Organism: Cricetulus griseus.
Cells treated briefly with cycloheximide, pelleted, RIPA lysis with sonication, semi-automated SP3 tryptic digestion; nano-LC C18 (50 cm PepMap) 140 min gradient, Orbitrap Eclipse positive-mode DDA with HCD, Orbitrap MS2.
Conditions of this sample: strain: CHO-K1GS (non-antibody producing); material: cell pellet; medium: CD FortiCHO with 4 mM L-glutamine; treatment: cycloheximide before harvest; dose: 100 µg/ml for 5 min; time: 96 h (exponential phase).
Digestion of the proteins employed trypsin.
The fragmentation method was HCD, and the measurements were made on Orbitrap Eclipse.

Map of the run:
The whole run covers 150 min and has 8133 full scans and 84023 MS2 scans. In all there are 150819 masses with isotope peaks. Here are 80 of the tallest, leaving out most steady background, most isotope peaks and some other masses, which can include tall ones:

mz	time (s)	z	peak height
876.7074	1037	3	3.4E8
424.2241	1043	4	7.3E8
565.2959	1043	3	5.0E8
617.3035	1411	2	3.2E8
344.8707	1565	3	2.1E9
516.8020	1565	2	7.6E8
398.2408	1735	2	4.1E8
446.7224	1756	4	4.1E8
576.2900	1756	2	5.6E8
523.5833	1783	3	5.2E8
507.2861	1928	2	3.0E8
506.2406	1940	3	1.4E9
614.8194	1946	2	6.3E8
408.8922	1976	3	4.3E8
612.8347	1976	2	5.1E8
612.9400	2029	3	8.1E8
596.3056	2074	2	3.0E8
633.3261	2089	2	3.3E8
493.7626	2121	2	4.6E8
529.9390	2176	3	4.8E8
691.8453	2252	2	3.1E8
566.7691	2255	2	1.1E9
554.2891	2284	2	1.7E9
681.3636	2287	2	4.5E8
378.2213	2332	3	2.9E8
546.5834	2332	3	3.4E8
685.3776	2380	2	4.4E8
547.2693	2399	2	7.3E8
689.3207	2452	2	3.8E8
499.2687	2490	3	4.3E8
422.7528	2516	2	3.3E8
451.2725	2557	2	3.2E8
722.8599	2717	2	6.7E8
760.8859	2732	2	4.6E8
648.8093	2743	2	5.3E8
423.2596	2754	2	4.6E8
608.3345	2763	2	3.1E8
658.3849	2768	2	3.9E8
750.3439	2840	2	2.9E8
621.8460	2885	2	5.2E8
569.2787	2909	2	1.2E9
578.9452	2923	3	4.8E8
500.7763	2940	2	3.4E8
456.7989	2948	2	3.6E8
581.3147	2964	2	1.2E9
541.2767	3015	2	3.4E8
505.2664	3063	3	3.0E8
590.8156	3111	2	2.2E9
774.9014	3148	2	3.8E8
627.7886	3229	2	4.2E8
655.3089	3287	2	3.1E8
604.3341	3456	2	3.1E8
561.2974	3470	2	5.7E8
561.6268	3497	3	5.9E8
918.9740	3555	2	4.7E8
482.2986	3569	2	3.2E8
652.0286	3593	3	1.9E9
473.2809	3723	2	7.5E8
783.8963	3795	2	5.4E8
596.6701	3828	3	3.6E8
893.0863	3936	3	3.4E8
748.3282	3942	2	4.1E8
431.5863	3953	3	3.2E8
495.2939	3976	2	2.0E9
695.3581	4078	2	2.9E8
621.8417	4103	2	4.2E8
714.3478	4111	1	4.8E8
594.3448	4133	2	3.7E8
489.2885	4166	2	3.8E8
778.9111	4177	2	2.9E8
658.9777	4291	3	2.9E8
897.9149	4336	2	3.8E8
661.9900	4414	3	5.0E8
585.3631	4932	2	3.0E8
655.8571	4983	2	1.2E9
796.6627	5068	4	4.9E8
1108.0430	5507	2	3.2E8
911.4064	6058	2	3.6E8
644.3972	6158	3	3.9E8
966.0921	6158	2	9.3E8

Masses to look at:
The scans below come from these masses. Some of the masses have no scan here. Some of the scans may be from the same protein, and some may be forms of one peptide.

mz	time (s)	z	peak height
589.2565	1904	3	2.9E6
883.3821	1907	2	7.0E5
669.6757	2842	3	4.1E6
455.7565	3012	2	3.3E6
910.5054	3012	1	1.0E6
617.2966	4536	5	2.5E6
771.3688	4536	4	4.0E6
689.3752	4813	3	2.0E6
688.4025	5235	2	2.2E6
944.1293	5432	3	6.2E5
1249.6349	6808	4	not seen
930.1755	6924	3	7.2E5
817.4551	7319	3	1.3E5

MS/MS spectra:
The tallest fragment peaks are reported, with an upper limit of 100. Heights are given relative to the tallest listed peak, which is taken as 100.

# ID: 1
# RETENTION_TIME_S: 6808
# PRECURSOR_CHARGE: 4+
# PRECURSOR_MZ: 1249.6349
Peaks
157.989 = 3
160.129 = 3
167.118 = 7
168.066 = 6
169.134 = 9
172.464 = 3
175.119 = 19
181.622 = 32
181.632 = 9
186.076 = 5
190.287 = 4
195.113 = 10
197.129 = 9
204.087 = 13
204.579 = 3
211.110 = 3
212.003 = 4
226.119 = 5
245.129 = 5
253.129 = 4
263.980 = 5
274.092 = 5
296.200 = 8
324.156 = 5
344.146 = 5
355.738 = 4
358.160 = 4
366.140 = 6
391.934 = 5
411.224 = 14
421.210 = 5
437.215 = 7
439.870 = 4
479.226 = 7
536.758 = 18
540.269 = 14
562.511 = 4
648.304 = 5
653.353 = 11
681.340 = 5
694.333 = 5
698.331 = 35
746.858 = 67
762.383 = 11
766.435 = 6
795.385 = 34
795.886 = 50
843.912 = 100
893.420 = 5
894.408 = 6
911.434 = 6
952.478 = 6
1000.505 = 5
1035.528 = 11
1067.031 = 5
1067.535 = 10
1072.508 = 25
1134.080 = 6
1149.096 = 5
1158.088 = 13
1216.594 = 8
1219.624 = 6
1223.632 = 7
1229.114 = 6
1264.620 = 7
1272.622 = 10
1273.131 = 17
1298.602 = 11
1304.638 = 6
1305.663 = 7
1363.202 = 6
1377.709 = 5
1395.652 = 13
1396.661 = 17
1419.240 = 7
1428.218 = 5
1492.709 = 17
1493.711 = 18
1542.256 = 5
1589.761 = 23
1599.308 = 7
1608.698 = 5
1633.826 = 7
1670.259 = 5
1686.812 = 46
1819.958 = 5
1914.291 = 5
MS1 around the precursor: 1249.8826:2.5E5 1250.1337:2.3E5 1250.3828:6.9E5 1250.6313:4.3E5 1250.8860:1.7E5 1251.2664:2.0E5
Candidates, best first: no peptide assigned

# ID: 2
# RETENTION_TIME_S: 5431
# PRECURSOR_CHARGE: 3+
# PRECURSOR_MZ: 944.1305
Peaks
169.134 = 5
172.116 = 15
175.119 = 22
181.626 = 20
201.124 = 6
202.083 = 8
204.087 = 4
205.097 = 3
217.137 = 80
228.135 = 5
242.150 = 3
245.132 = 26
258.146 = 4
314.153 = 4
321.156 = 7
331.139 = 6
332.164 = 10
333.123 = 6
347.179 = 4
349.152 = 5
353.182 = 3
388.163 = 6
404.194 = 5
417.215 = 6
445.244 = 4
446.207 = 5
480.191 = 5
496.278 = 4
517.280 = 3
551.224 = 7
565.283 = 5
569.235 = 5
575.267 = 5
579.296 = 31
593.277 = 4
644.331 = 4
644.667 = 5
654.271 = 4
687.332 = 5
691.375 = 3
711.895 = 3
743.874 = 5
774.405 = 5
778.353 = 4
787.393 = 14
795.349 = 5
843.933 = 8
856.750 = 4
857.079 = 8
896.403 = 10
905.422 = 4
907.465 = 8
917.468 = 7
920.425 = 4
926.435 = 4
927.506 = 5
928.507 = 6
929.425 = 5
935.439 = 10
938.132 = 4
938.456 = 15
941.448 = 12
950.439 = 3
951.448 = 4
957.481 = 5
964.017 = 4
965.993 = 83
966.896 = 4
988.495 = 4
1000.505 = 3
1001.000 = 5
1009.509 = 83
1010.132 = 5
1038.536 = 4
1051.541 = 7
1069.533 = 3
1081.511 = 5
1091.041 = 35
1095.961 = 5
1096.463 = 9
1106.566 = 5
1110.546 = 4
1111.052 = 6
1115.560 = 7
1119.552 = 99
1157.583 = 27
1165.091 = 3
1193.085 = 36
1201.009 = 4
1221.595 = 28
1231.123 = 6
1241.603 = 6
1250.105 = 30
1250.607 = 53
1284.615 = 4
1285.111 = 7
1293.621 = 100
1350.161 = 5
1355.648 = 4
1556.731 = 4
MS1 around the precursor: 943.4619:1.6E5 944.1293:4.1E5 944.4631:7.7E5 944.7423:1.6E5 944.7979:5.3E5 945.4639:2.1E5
Candidates, best first:
- MLSGGFGYSPFLSITDGNMPATRPASR | 99%
From: Myeloid leukemia factor 2 (Mlf2, A0A8C2LSW3)
Peaks accounted for:
175.119	y1+
201.124	internal LS
202.083	internal SGG
205.097	internal GF
217.137	a2+
245.132	b2+
258.146	internal LSG
314.153	b3-H2O+
332.164	b3+
349.152	internal SGGF
445.244	internal SPFL
446.207	b5+
565.283	a6+
575.267	b6-H2O+
579.296	y11++
593.277	b6+
687.332	y13++
743.874	y14++
787.393	y15++
795.349	b8-H2O+
843.933	y16++
917.468	y17++
938.456	parent-NH3+++
957.481	y18-NH3++
965.993	y18++
1000.505	y19-H2O++
1001.000	y19-NH3++
1009.509	y19++
1091.041	y20++
1110.546	y21-H2O++
1111.052	y21-H2O++ isotope
1119.552	y21++
1157.583	y11+
1193.085	y22++
1221.595	y23++
1241.603	y24-NH3++
1250.105	y24++
1250.607	y24++ isotope
1284.615	y25-H2O++
1285.111	b25++
1293.621	y25++
1350.161	y26++
1355.648	y13-H2O+

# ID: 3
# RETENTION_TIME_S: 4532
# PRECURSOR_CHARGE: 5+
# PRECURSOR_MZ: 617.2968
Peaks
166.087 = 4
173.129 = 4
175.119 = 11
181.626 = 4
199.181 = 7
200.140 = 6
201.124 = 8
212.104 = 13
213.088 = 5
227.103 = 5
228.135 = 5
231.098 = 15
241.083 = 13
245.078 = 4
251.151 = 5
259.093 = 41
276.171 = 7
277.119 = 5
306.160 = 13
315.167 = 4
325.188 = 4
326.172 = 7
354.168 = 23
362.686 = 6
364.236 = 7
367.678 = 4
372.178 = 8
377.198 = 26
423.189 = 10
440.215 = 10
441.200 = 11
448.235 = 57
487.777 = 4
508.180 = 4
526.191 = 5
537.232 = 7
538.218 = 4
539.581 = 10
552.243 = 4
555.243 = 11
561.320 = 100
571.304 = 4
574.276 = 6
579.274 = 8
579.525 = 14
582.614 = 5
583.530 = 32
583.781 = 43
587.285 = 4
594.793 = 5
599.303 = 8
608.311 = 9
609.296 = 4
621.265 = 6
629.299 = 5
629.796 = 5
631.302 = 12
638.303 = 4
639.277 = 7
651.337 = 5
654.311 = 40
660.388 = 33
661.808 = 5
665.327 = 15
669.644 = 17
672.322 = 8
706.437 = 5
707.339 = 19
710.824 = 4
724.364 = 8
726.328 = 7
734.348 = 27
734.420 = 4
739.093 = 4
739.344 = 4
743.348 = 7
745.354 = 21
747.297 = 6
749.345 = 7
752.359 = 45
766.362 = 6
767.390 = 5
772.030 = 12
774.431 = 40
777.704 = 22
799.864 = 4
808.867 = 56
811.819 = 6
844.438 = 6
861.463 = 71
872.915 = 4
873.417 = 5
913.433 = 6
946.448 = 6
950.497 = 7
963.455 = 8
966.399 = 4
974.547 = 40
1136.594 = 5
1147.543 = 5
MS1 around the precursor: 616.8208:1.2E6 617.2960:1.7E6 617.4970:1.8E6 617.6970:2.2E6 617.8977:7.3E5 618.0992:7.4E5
Candidates, best first:
- ILHEDGSPNLDFKPEDQPHFDIKDEF | 99%
From: Neudesin (Nenf, A0A8C2QGA4)
Peaks accounted for:
166.087	y1+
199.181	a2+
277.119	y2-H2O+
325.188	internal PNL
326.172	y5++
364.236	b3+
367.678	b7-H2O++
440.215	internal PNLD
539.581	y13+++
574.276	y9++
587.285	b11-H2O++
608.311	b5+
629.299	y10-H2O++
629.796	y10-NH3++
631.302	y15+++
638.303	y10++
651.337	y5+
665.327	b6+
669.644	y16+++
707.339	y17+++
724.364	a7+
734.348	b7-H2O+
745.354	y18+++
752.359	b7+
766.362	y6+
777.704	y19+++
799.864	y13-H2O++
808.867	y13++
872.915	y14++
873.417	y14++ isotope
913.433	y7+
946.448	y15++
963.455	b9+
1147.543	y9+
Probably co-isolated: EELSNVLAAMR/2 at m/z 616.82, with y1+ 175.119, b2+ 259.093, y2+ 306.160, b3+ 372.178, y3+ 377.198, y4+ 448.235, y5+ 561.320, y6+ 660.388, b6+ 672.322, y7+ 774.431, y8+ 861.463, y9+ 974.547

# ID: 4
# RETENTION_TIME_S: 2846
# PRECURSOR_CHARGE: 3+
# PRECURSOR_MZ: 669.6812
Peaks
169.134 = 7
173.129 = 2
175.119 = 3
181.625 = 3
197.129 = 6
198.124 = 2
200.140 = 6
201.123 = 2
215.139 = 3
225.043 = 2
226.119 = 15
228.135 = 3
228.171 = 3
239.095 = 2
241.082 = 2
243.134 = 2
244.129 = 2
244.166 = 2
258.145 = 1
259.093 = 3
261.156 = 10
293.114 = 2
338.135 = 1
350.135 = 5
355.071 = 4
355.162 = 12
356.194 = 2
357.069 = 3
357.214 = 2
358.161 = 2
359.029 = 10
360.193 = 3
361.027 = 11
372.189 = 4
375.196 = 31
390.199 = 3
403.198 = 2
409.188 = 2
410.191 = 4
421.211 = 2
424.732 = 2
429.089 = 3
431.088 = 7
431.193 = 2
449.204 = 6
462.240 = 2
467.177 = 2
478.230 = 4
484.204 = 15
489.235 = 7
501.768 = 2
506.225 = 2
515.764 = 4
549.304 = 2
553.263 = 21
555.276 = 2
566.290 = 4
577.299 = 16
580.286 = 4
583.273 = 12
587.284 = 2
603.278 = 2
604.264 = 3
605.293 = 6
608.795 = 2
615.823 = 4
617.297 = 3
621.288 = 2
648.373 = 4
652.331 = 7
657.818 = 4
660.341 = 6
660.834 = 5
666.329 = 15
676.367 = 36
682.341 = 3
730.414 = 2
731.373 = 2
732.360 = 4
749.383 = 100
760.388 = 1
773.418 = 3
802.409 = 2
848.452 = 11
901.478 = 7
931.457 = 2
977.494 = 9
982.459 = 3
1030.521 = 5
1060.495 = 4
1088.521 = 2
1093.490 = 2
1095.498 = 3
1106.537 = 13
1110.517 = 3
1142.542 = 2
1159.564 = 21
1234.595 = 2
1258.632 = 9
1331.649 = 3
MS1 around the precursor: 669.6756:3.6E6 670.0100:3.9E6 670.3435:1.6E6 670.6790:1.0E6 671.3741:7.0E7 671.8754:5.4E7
Candidates, best first:
- VKEGYVPQEEVPVYENK | 90%
From: Partner of Y14 and mago isoform X1 (Pym1, A0A9J7J939)
Peaks accounted for:
169.134	internal VP-CO
197.129	internal VP
198.124	internal PQ-CO
226.119	internal PQ
228.171	b2+
241.082	internal EE-H2O
244.129	y2-NH3+
258.145	internal KE
259.093	internal EE
261.156	y2+
293.114	internal YE
350.135	internal EGY
355.162	internal PQE
357.214	b3+
358.161	internal EEV
360.193	internal YVP
372.189	y3-H2O+
375.196	y6++
390.199	y3+
424.732	y7++
449.204	internal EGYV
478.230	internal KEGY
484.204	internal PQEE
489.235	internal PVYE
506.225	internal VYEN
515.764	b9++
549.304	a5+
553.263	y4+
577.299	b5+
580.286	b10++
583.273	internal PQEEV
603.278	internal PVYEN
608.795	y10-H2O++
648.373	a6+
652.331	y5+
657.818	y11-NH3++
666.329	y11++
676.367	b6+
731.373	y6-H2O+
732.360	y6-NH3+
749.383	y6+
773.418	b7+
848.452	y7+
901.478	b8+
977.494	y8+
1030.521	b9+
1088.521	y9-H2O+
1106.537	y9+
1142.542	b10-NH3+
1159.564	b10+
1234.595	y10+
1258.632	b11+
1331.649	y11+

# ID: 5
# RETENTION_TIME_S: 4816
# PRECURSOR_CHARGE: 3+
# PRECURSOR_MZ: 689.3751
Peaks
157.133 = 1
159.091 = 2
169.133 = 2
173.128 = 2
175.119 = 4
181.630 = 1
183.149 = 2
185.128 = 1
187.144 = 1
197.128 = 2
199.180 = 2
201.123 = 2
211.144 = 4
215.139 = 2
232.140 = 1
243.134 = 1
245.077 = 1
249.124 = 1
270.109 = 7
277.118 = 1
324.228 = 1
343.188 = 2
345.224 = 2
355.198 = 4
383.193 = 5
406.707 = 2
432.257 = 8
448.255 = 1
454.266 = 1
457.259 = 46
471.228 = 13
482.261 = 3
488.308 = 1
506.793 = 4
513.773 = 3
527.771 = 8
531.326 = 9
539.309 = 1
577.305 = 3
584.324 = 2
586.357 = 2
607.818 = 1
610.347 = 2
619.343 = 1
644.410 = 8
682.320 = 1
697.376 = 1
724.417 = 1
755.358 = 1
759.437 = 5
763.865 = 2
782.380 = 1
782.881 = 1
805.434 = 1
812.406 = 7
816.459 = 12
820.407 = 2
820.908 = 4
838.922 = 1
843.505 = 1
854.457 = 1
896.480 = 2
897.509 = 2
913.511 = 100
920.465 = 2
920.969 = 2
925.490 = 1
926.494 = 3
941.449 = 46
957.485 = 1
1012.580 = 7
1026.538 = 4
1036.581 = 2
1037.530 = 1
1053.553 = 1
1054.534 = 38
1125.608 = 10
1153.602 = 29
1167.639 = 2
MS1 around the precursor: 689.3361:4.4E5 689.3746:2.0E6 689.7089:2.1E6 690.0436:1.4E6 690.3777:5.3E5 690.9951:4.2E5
Candidates, best first:
- WRPVASDEIVPGDIVSIGR | 99%
From: Endoplasmic reticulum transmembrane helix translocase (H671_1g1170, A0A061INW5)
Peaks accounted for:
159.091	immonium W
169.133	internal PV-CO
173.128	internal SI-CO
175.119	y1+
197.128	internal PV
201.123	internal SI
215.139	internal EI-CO
232.140	y2+
243.134	internal EI
245.077	internal DE
270.109	internal PGD
343.188	b2+
345.224	y3+
355.198	internal PVAS
383.193	internal PGDI
406.707	b7++
432.257	y4+
448.255	y9-H2O++
457.259	y9++
471.228	b8++
482.261	internal PGDIV
506.793	y10++
527.771	b9++
531.326	y5+
539.309	b4+
577.305	b10++
610.347	b5+
619.343	y12-NH3++
644.410	y6+
697.376	b6+
759.437	y7+
805.434	y16-NH3++
812.406	b7+
816.459	y8+
896.480	y9-NH3+
913.511	y9+
941.449	b8+
1012.580	y10+
1026.538	a9+
1054.534	b9+
1125.608	a10+
1153.602	b10+

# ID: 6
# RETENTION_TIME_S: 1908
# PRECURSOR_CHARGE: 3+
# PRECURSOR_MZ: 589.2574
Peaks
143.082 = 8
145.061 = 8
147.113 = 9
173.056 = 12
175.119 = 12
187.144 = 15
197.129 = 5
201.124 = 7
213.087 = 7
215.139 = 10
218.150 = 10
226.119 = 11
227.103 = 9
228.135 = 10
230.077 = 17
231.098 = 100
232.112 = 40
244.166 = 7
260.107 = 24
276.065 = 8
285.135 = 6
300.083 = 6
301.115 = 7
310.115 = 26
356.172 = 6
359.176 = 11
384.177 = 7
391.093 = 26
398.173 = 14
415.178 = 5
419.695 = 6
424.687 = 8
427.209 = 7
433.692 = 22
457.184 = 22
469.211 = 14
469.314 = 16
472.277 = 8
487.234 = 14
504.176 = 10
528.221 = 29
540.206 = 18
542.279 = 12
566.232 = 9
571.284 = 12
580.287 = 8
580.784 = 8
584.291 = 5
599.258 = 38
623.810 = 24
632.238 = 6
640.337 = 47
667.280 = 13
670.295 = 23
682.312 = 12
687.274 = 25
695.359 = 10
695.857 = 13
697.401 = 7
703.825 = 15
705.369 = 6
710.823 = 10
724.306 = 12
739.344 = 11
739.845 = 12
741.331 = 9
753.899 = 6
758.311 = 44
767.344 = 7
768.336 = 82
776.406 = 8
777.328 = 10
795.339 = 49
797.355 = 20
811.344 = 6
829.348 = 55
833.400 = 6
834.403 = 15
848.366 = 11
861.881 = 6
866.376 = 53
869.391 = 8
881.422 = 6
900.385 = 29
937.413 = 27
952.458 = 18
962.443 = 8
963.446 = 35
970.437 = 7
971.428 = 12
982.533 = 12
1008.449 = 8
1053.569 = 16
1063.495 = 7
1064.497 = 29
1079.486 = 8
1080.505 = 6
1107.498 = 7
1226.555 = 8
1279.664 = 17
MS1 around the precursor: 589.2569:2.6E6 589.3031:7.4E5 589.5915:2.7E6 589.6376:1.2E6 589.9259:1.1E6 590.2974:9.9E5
Candidates, best first:
- DGGAQHTGAAAAAFHGDPD | 99%
From: E3 ubiquitin-protein ligase RNF139 (A0A8C2LNZ3)
Peaks accounted for:
143.082	internal AA
145.061	a2+
173.056	b2+
213.087	y2-H2O+
230.077	b3+
231.098	y2+
285.135	internal FH
301.115	b4+
310.115	internal HGD
356.172	internal AFH
398.173	b9++
415.178	y8++
424.687	b10-H2O++
427.209	internal AAFH
433.692	b10++
457.184	internal FHGD
469.211	b11++
540.206	y5+
566.232	b6+
667.280	b7+
682.312	b15++
687.274	y6+
710.823	b16++
724.306	b8+
758.311	y7+
767.344	a9+
768.336	b17++
777.328	b9-H2O+
795.339	b9+
797.355	y17++
811.344	y8-H2O+
829.348	y8+
848.366	b10-H2O+
866.376	b10+
900.385	y9+
937.413	b11+
971.428	y10+
1008.449	b12+
1079.486	b13+
1226.555	b14+
Probably co-isolated: C[+57.0215]VVQPEAGDLNNPPKK/3 at m/z 589.30, with y1+ 147.113, b2+ 260.107, b3+ 359.176, y4+ 469.314, b4+ 487.234, b5+ 584.291, y6+ 697.401, y9+ 982.533, y10+ 1053.569, y12+ 1279.664

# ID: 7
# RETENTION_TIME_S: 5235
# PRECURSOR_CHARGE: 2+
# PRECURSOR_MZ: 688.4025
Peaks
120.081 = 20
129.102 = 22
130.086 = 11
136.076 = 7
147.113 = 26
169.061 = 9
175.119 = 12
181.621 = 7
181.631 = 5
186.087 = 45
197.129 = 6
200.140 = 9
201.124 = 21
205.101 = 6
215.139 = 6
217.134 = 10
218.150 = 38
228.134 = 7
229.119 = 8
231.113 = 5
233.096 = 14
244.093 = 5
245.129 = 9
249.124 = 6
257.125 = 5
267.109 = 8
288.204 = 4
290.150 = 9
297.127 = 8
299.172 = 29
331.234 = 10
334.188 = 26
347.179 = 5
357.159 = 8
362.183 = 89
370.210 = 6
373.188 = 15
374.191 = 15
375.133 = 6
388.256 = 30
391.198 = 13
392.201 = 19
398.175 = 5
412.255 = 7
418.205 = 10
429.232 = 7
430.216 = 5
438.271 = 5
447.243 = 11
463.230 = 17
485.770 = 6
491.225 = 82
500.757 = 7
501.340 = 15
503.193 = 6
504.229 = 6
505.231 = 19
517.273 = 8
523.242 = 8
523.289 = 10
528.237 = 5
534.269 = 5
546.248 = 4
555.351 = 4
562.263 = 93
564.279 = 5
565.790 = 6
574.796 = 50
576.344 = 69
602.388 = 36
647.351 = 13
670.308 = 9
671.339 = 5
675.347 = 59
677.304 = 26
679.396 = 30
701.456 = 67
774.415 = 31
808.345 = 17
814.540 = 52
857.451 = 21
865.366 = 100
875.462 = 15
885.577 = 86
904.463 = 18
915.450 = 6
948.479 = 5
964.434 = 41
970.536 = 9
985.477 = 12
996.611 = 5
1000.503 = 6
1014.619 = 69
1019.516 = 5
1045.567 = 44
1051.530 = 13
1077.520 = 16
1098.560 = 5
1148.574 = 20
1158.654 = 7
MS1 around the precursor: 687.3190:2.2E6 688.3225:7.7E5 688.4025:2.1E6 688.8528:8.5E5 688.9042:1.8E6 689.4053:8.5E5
Candidates, best first:
- ANLIKLGDYGLAK | 99%
From: Serine/threonine-protein kinase Nek9 (Nek9, A0A8C2QLT0)
Peaks accounted for:
129.102	y1-H2O+
130.086	y1-NH3+
136.076	immonium Y
147.113	y1+
169.061	b2-NH3+
186.087	b2+
200.140	y2-H2O+
201.124	y2-NH3+
218.150	y2+
299.172	b3+
331.234	y3+
388.256	y4+
412.255	b4+
485.770	b9-H2O++
523.289	b10++
679.396	parent-H2O++
970.536	b9-H2O+
1045.567	b10+
1158.654	b11+
Probably co-isolated: GQLIAGMDQALVGMC[+57.0215]VNER/3 at m/z 688.00, with y1+ 175.119, y3+ 418.205, y4+ 517.273, y5+ 677.304, y6+ 808.345, y7+ 865.366, y8+ 964.434, b10+ 985.477, y9+ 1077.520, b11+ 1098.560

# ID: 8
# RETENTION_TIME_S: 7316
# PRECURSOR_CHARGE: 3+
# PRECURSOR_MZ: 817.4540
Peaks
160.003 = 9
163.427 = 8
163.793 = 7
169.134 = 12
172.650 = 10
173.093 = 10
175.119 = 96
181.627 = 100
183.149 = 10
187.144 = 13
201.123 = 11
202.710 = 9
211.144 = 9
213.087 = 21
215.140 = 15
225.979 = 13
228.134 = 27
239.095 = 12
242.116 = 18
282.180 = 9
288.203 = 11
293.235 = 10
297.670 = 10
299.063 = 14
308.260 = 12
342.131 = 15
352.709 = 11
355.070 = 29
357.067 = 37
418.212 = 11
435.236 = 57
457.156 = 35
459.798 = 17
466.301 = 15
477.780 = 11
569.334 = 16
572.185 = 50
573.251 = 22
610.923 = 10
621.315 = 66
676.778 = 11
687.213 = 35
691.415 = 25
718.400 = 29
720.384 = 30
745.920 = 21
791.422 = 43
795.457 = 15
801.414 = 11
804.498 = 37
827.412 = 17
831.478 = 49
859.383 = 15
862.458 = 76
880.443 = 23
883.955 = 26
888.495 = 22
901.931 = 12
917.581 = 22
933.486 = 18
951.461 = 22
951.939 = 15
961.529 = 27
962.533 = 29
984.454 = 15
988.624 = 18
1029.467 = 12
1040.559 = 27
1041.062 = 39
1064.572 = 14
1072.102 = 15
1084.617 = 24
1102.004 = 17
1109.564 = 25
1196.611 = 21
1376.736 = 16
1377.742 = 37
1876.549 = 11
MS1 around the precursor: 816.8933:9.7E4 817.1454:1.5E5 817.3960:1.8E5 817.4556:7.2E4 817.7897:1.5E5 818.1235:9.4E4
Candidates, best first:
- PLLAAGPALIASGDELVAAVWPYR | 99%
From: Endoplasmic reticulum transmembrane helix translocase (H671_1g1170, A0A061INW5)
Peaks accounted for:
175.119	y1+
183.149	a2+
211.144	b2+
282.180	internal PAL
418.212	y3-NH3+
435.236	y3+
466.301	b5+
621.315	y4+
691.415	b8+
720.384	y5+
791.422	y6+
804.498	b9+
862.458	y7+
917.581	b10+
961.529	y8+
962.533	y8+ isotope
988.624	b11+
1376.736	b15+

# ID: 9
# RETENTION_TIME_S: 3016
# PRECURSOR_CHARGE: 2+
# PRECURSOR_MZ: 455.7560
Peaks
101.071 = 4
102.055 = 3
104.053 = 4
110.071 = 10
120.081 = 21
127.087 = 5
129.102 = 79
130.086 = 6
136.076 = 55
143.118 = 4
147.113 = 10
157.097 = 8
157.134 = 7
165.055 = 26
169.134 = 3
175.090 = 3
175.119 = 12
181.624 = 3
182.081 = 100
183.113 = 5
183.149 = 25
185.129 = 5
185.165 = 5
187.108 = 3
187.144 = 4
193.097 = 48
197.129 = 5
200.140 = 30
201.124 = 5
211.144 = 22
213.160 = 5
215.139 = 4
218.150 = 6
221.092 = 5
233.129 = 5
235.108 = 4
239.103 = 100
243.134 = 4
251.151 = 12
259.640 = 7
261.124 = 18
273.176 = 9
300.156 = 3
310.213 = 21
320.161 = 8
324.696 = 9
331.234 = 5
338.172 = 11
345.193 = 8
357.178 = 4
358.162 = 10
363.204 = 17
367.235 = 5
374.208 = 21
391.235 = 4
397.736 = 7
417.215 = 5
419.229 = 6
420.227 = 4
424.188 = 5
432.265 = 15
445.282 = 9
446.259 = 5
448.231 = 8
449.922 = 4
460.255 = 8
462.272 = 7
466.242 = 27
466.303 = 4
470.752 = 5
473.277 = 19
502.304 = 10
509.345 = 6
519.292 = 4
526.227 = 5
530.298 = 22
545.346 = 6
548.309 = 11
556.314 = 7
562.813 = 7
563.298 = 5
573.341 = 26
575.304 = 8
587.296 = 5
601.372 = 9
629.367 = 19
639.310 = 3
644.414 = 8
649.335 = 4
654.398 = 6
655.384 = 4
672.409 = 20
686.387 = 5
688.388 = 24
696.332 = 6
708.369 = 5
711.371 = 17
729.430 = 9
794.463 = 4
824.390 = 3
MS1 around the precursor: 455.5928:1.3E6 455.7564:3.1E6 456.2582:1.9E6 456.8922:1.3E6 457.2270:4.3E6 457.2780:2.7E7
Candidates, best first:
- AKYPIVGY | 99%
From: Neudesin (Nenf, A0A8C2QGA4)
Peaks accounted for:
136.076	immonium Y
182.081	y1+
183.113	b2-NH3+
200.140	b2+
221.092	y2-H2O+
239.103	y2+
310.213	internal PIV
320.161	y3-H2O+
338.172	y3+
345.193	b3-H2O+
363.204	b3+
367.235	internal PIVG
374.208	internal YPI
432.265	a4+
460.255	b4+
473.277	internal YPIV
502.304	internal KYPI
545.346	a5+
548.309	y5+
556.314	b5-NH3+
573.341	b5+
644.414	a6+
654.398	b6-H2O+
655.384	b6-NH3+
672.409	b6+
711.371	y6+
729.430	b7+

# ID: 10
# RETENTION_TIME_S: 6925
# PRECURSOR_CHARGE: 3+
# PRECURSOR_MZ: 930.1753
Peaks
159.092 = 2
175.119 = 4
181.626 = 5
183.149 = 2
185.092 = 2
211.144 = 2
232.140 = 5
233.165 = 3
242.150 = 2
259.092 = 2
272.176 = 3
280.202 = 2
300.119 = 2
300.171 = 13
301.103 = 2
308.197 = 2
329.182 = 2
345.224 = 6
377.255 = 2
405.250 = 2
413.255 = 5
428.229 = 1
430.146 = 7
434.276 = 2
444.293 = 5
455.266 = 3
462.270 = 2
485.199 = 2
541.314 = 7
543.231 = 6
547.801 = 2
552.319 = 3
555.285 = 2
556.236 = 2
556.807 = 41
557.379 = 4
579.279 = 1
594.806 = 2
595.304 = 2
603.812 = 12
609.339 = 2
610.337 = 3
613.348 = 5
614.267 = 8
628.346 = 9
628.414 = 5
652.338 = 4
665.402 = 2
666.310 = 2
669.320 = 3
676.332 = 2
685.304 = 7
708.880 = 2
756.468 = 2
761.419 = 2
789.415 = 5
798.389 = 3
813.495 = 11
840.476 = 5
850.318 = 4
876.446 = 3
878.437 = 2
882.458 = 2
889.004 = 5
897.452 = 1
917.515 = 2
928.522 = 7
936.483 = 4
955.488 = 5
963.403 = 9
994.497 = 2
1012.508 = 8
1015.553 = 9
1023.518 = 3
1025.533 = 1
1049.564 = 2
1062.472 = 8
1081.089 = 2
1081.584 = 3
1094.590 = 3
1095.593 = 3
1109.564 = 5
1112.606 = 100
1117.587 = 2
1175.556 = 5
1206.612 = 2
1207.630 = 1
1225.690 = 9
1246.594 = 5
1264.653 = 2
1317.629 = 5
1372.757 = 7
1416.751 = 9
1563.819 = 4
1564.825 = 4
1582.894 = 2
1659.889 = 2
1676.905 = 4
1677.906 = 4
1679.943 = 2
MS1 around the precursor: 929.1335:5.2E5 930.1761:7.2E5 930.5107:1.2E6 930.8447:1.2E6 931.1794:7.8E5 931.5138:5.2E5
Candidates, best first:
- LWLQSPTEGPPPIFLPSDGQALVLGR | 99%
From: Bifunctional polynucleotide phosphatase/kinase (Pnkp, G3I715)
Peaks accounted for:
159.092	immonium W
175.119	y1+
183.149	internal PI-CO
185.092	internal SP
211.144	internal PI
232.140	y2+
242.150	internal LQ
272.176	a2+
300.119	internal PSD
300.171	b2+
308.197	internal PPI
329.182	internal LQS
345.224	y3+
405.250	internal PPPI
413.255	b3+
428.229	internal WLQ
444.293	y4+
455.266	internal PPIF
485.199	internal PSDGQ
541.314	b4+
547.801	y11-H2O++
552.319	internal PPPIF
556.236	internal PSDGQA
556.807	y11++
557.379	y5+
579.279	internal PTEGPP
610.337	b5-H2O+
613.348	y12++
628.346	b5+
628.414	y6+
665.402	internal PPPIFL
756.468	y7+
813.495	y8+
840.476	y16++
889.004	y17++
917.515	y18++
928.522	y9+
955.488	b8+
994.497	b9-H2O+
1012.508	b9+
1015.553	y10+
1081.089	y21++
1081.584	y21++ isotope
1094.590	y11-H2O+
1095.593	y11-H2O+ isotope
1109.564	b10+
1112.606	y11+
1206.612	b11+
1225.690	y12+
1372.757	y13+
1416.751	b13+
1563.819	b14+
1564.825	b14+ isotope
1582.894	y15+
1659.889	b15-NH3+
1676.905	b15+
1677.906	b15+ isotope
1679.943	y16+

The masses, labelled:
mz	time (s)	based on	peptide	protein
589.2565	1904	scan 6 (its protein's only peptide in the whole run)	DGGAQHTGAAAAAFHGDPD	E3 ubiquitin-protein ligase RNF139 (A0A8C2LNZ3) (rests on one peptide)
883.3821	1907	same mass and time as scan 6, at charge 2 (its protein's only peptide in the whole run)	DGGAQHTGAAAAAFHGDPD	E3 ubiquitin-protein ligase RNF139 (A0A8C2LNZ3) (rests on one peptide)
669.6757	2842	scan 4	VKEGYVPQEEVPVYENK	Pym1
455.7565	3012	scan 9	AKYPIVGY	Nenf
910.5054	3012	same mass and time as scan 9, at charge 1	AKYPIVGY	Nenf
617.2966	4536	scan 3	ILHEDGSPNLDFKPEDQPHFDIKDEF	Nenf
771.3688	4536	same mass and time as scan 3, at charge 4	ILHEDGSPNLDFKPEDQPHFDIKDEF	Nenf
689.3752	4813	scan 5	WRPVASDEIVPGDIVSIGR	Endoplasmic reticulum transmembrane helix translocase (A0A061INW5)
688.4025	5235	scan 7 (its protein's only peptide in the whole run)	ANLIKLGDYGLAK	Nek9 (rests on one peptide)
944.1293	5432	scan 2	MLSGGFGYSPFLSITDGNMPATRPASR	Mlf2
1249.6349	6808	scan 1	unknown	-
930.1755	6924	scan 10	LWLQSPTEGPPPIFLPSDGQALVLGR	Pnkp
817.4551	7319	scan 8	PLLAAGPALIASGDELVAAVWPYR	Endoplasmic reticulum transmembrane helix translocase (A0A061INW5)

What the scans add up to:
- Scans 3 and 9: 2 peptides of Neudesin (Nenf, A0A8C2QGA4). These scans cover residues 134-141 and 146-171 of its 171 residues.
- Scans 5 and 8: 2 peptides of Endoplasmic reticulum transmembrane helix translocase (H671_1g1170, A0A061INW5). These scans cover residues 31-54 and 306-324 of its 2145 residues.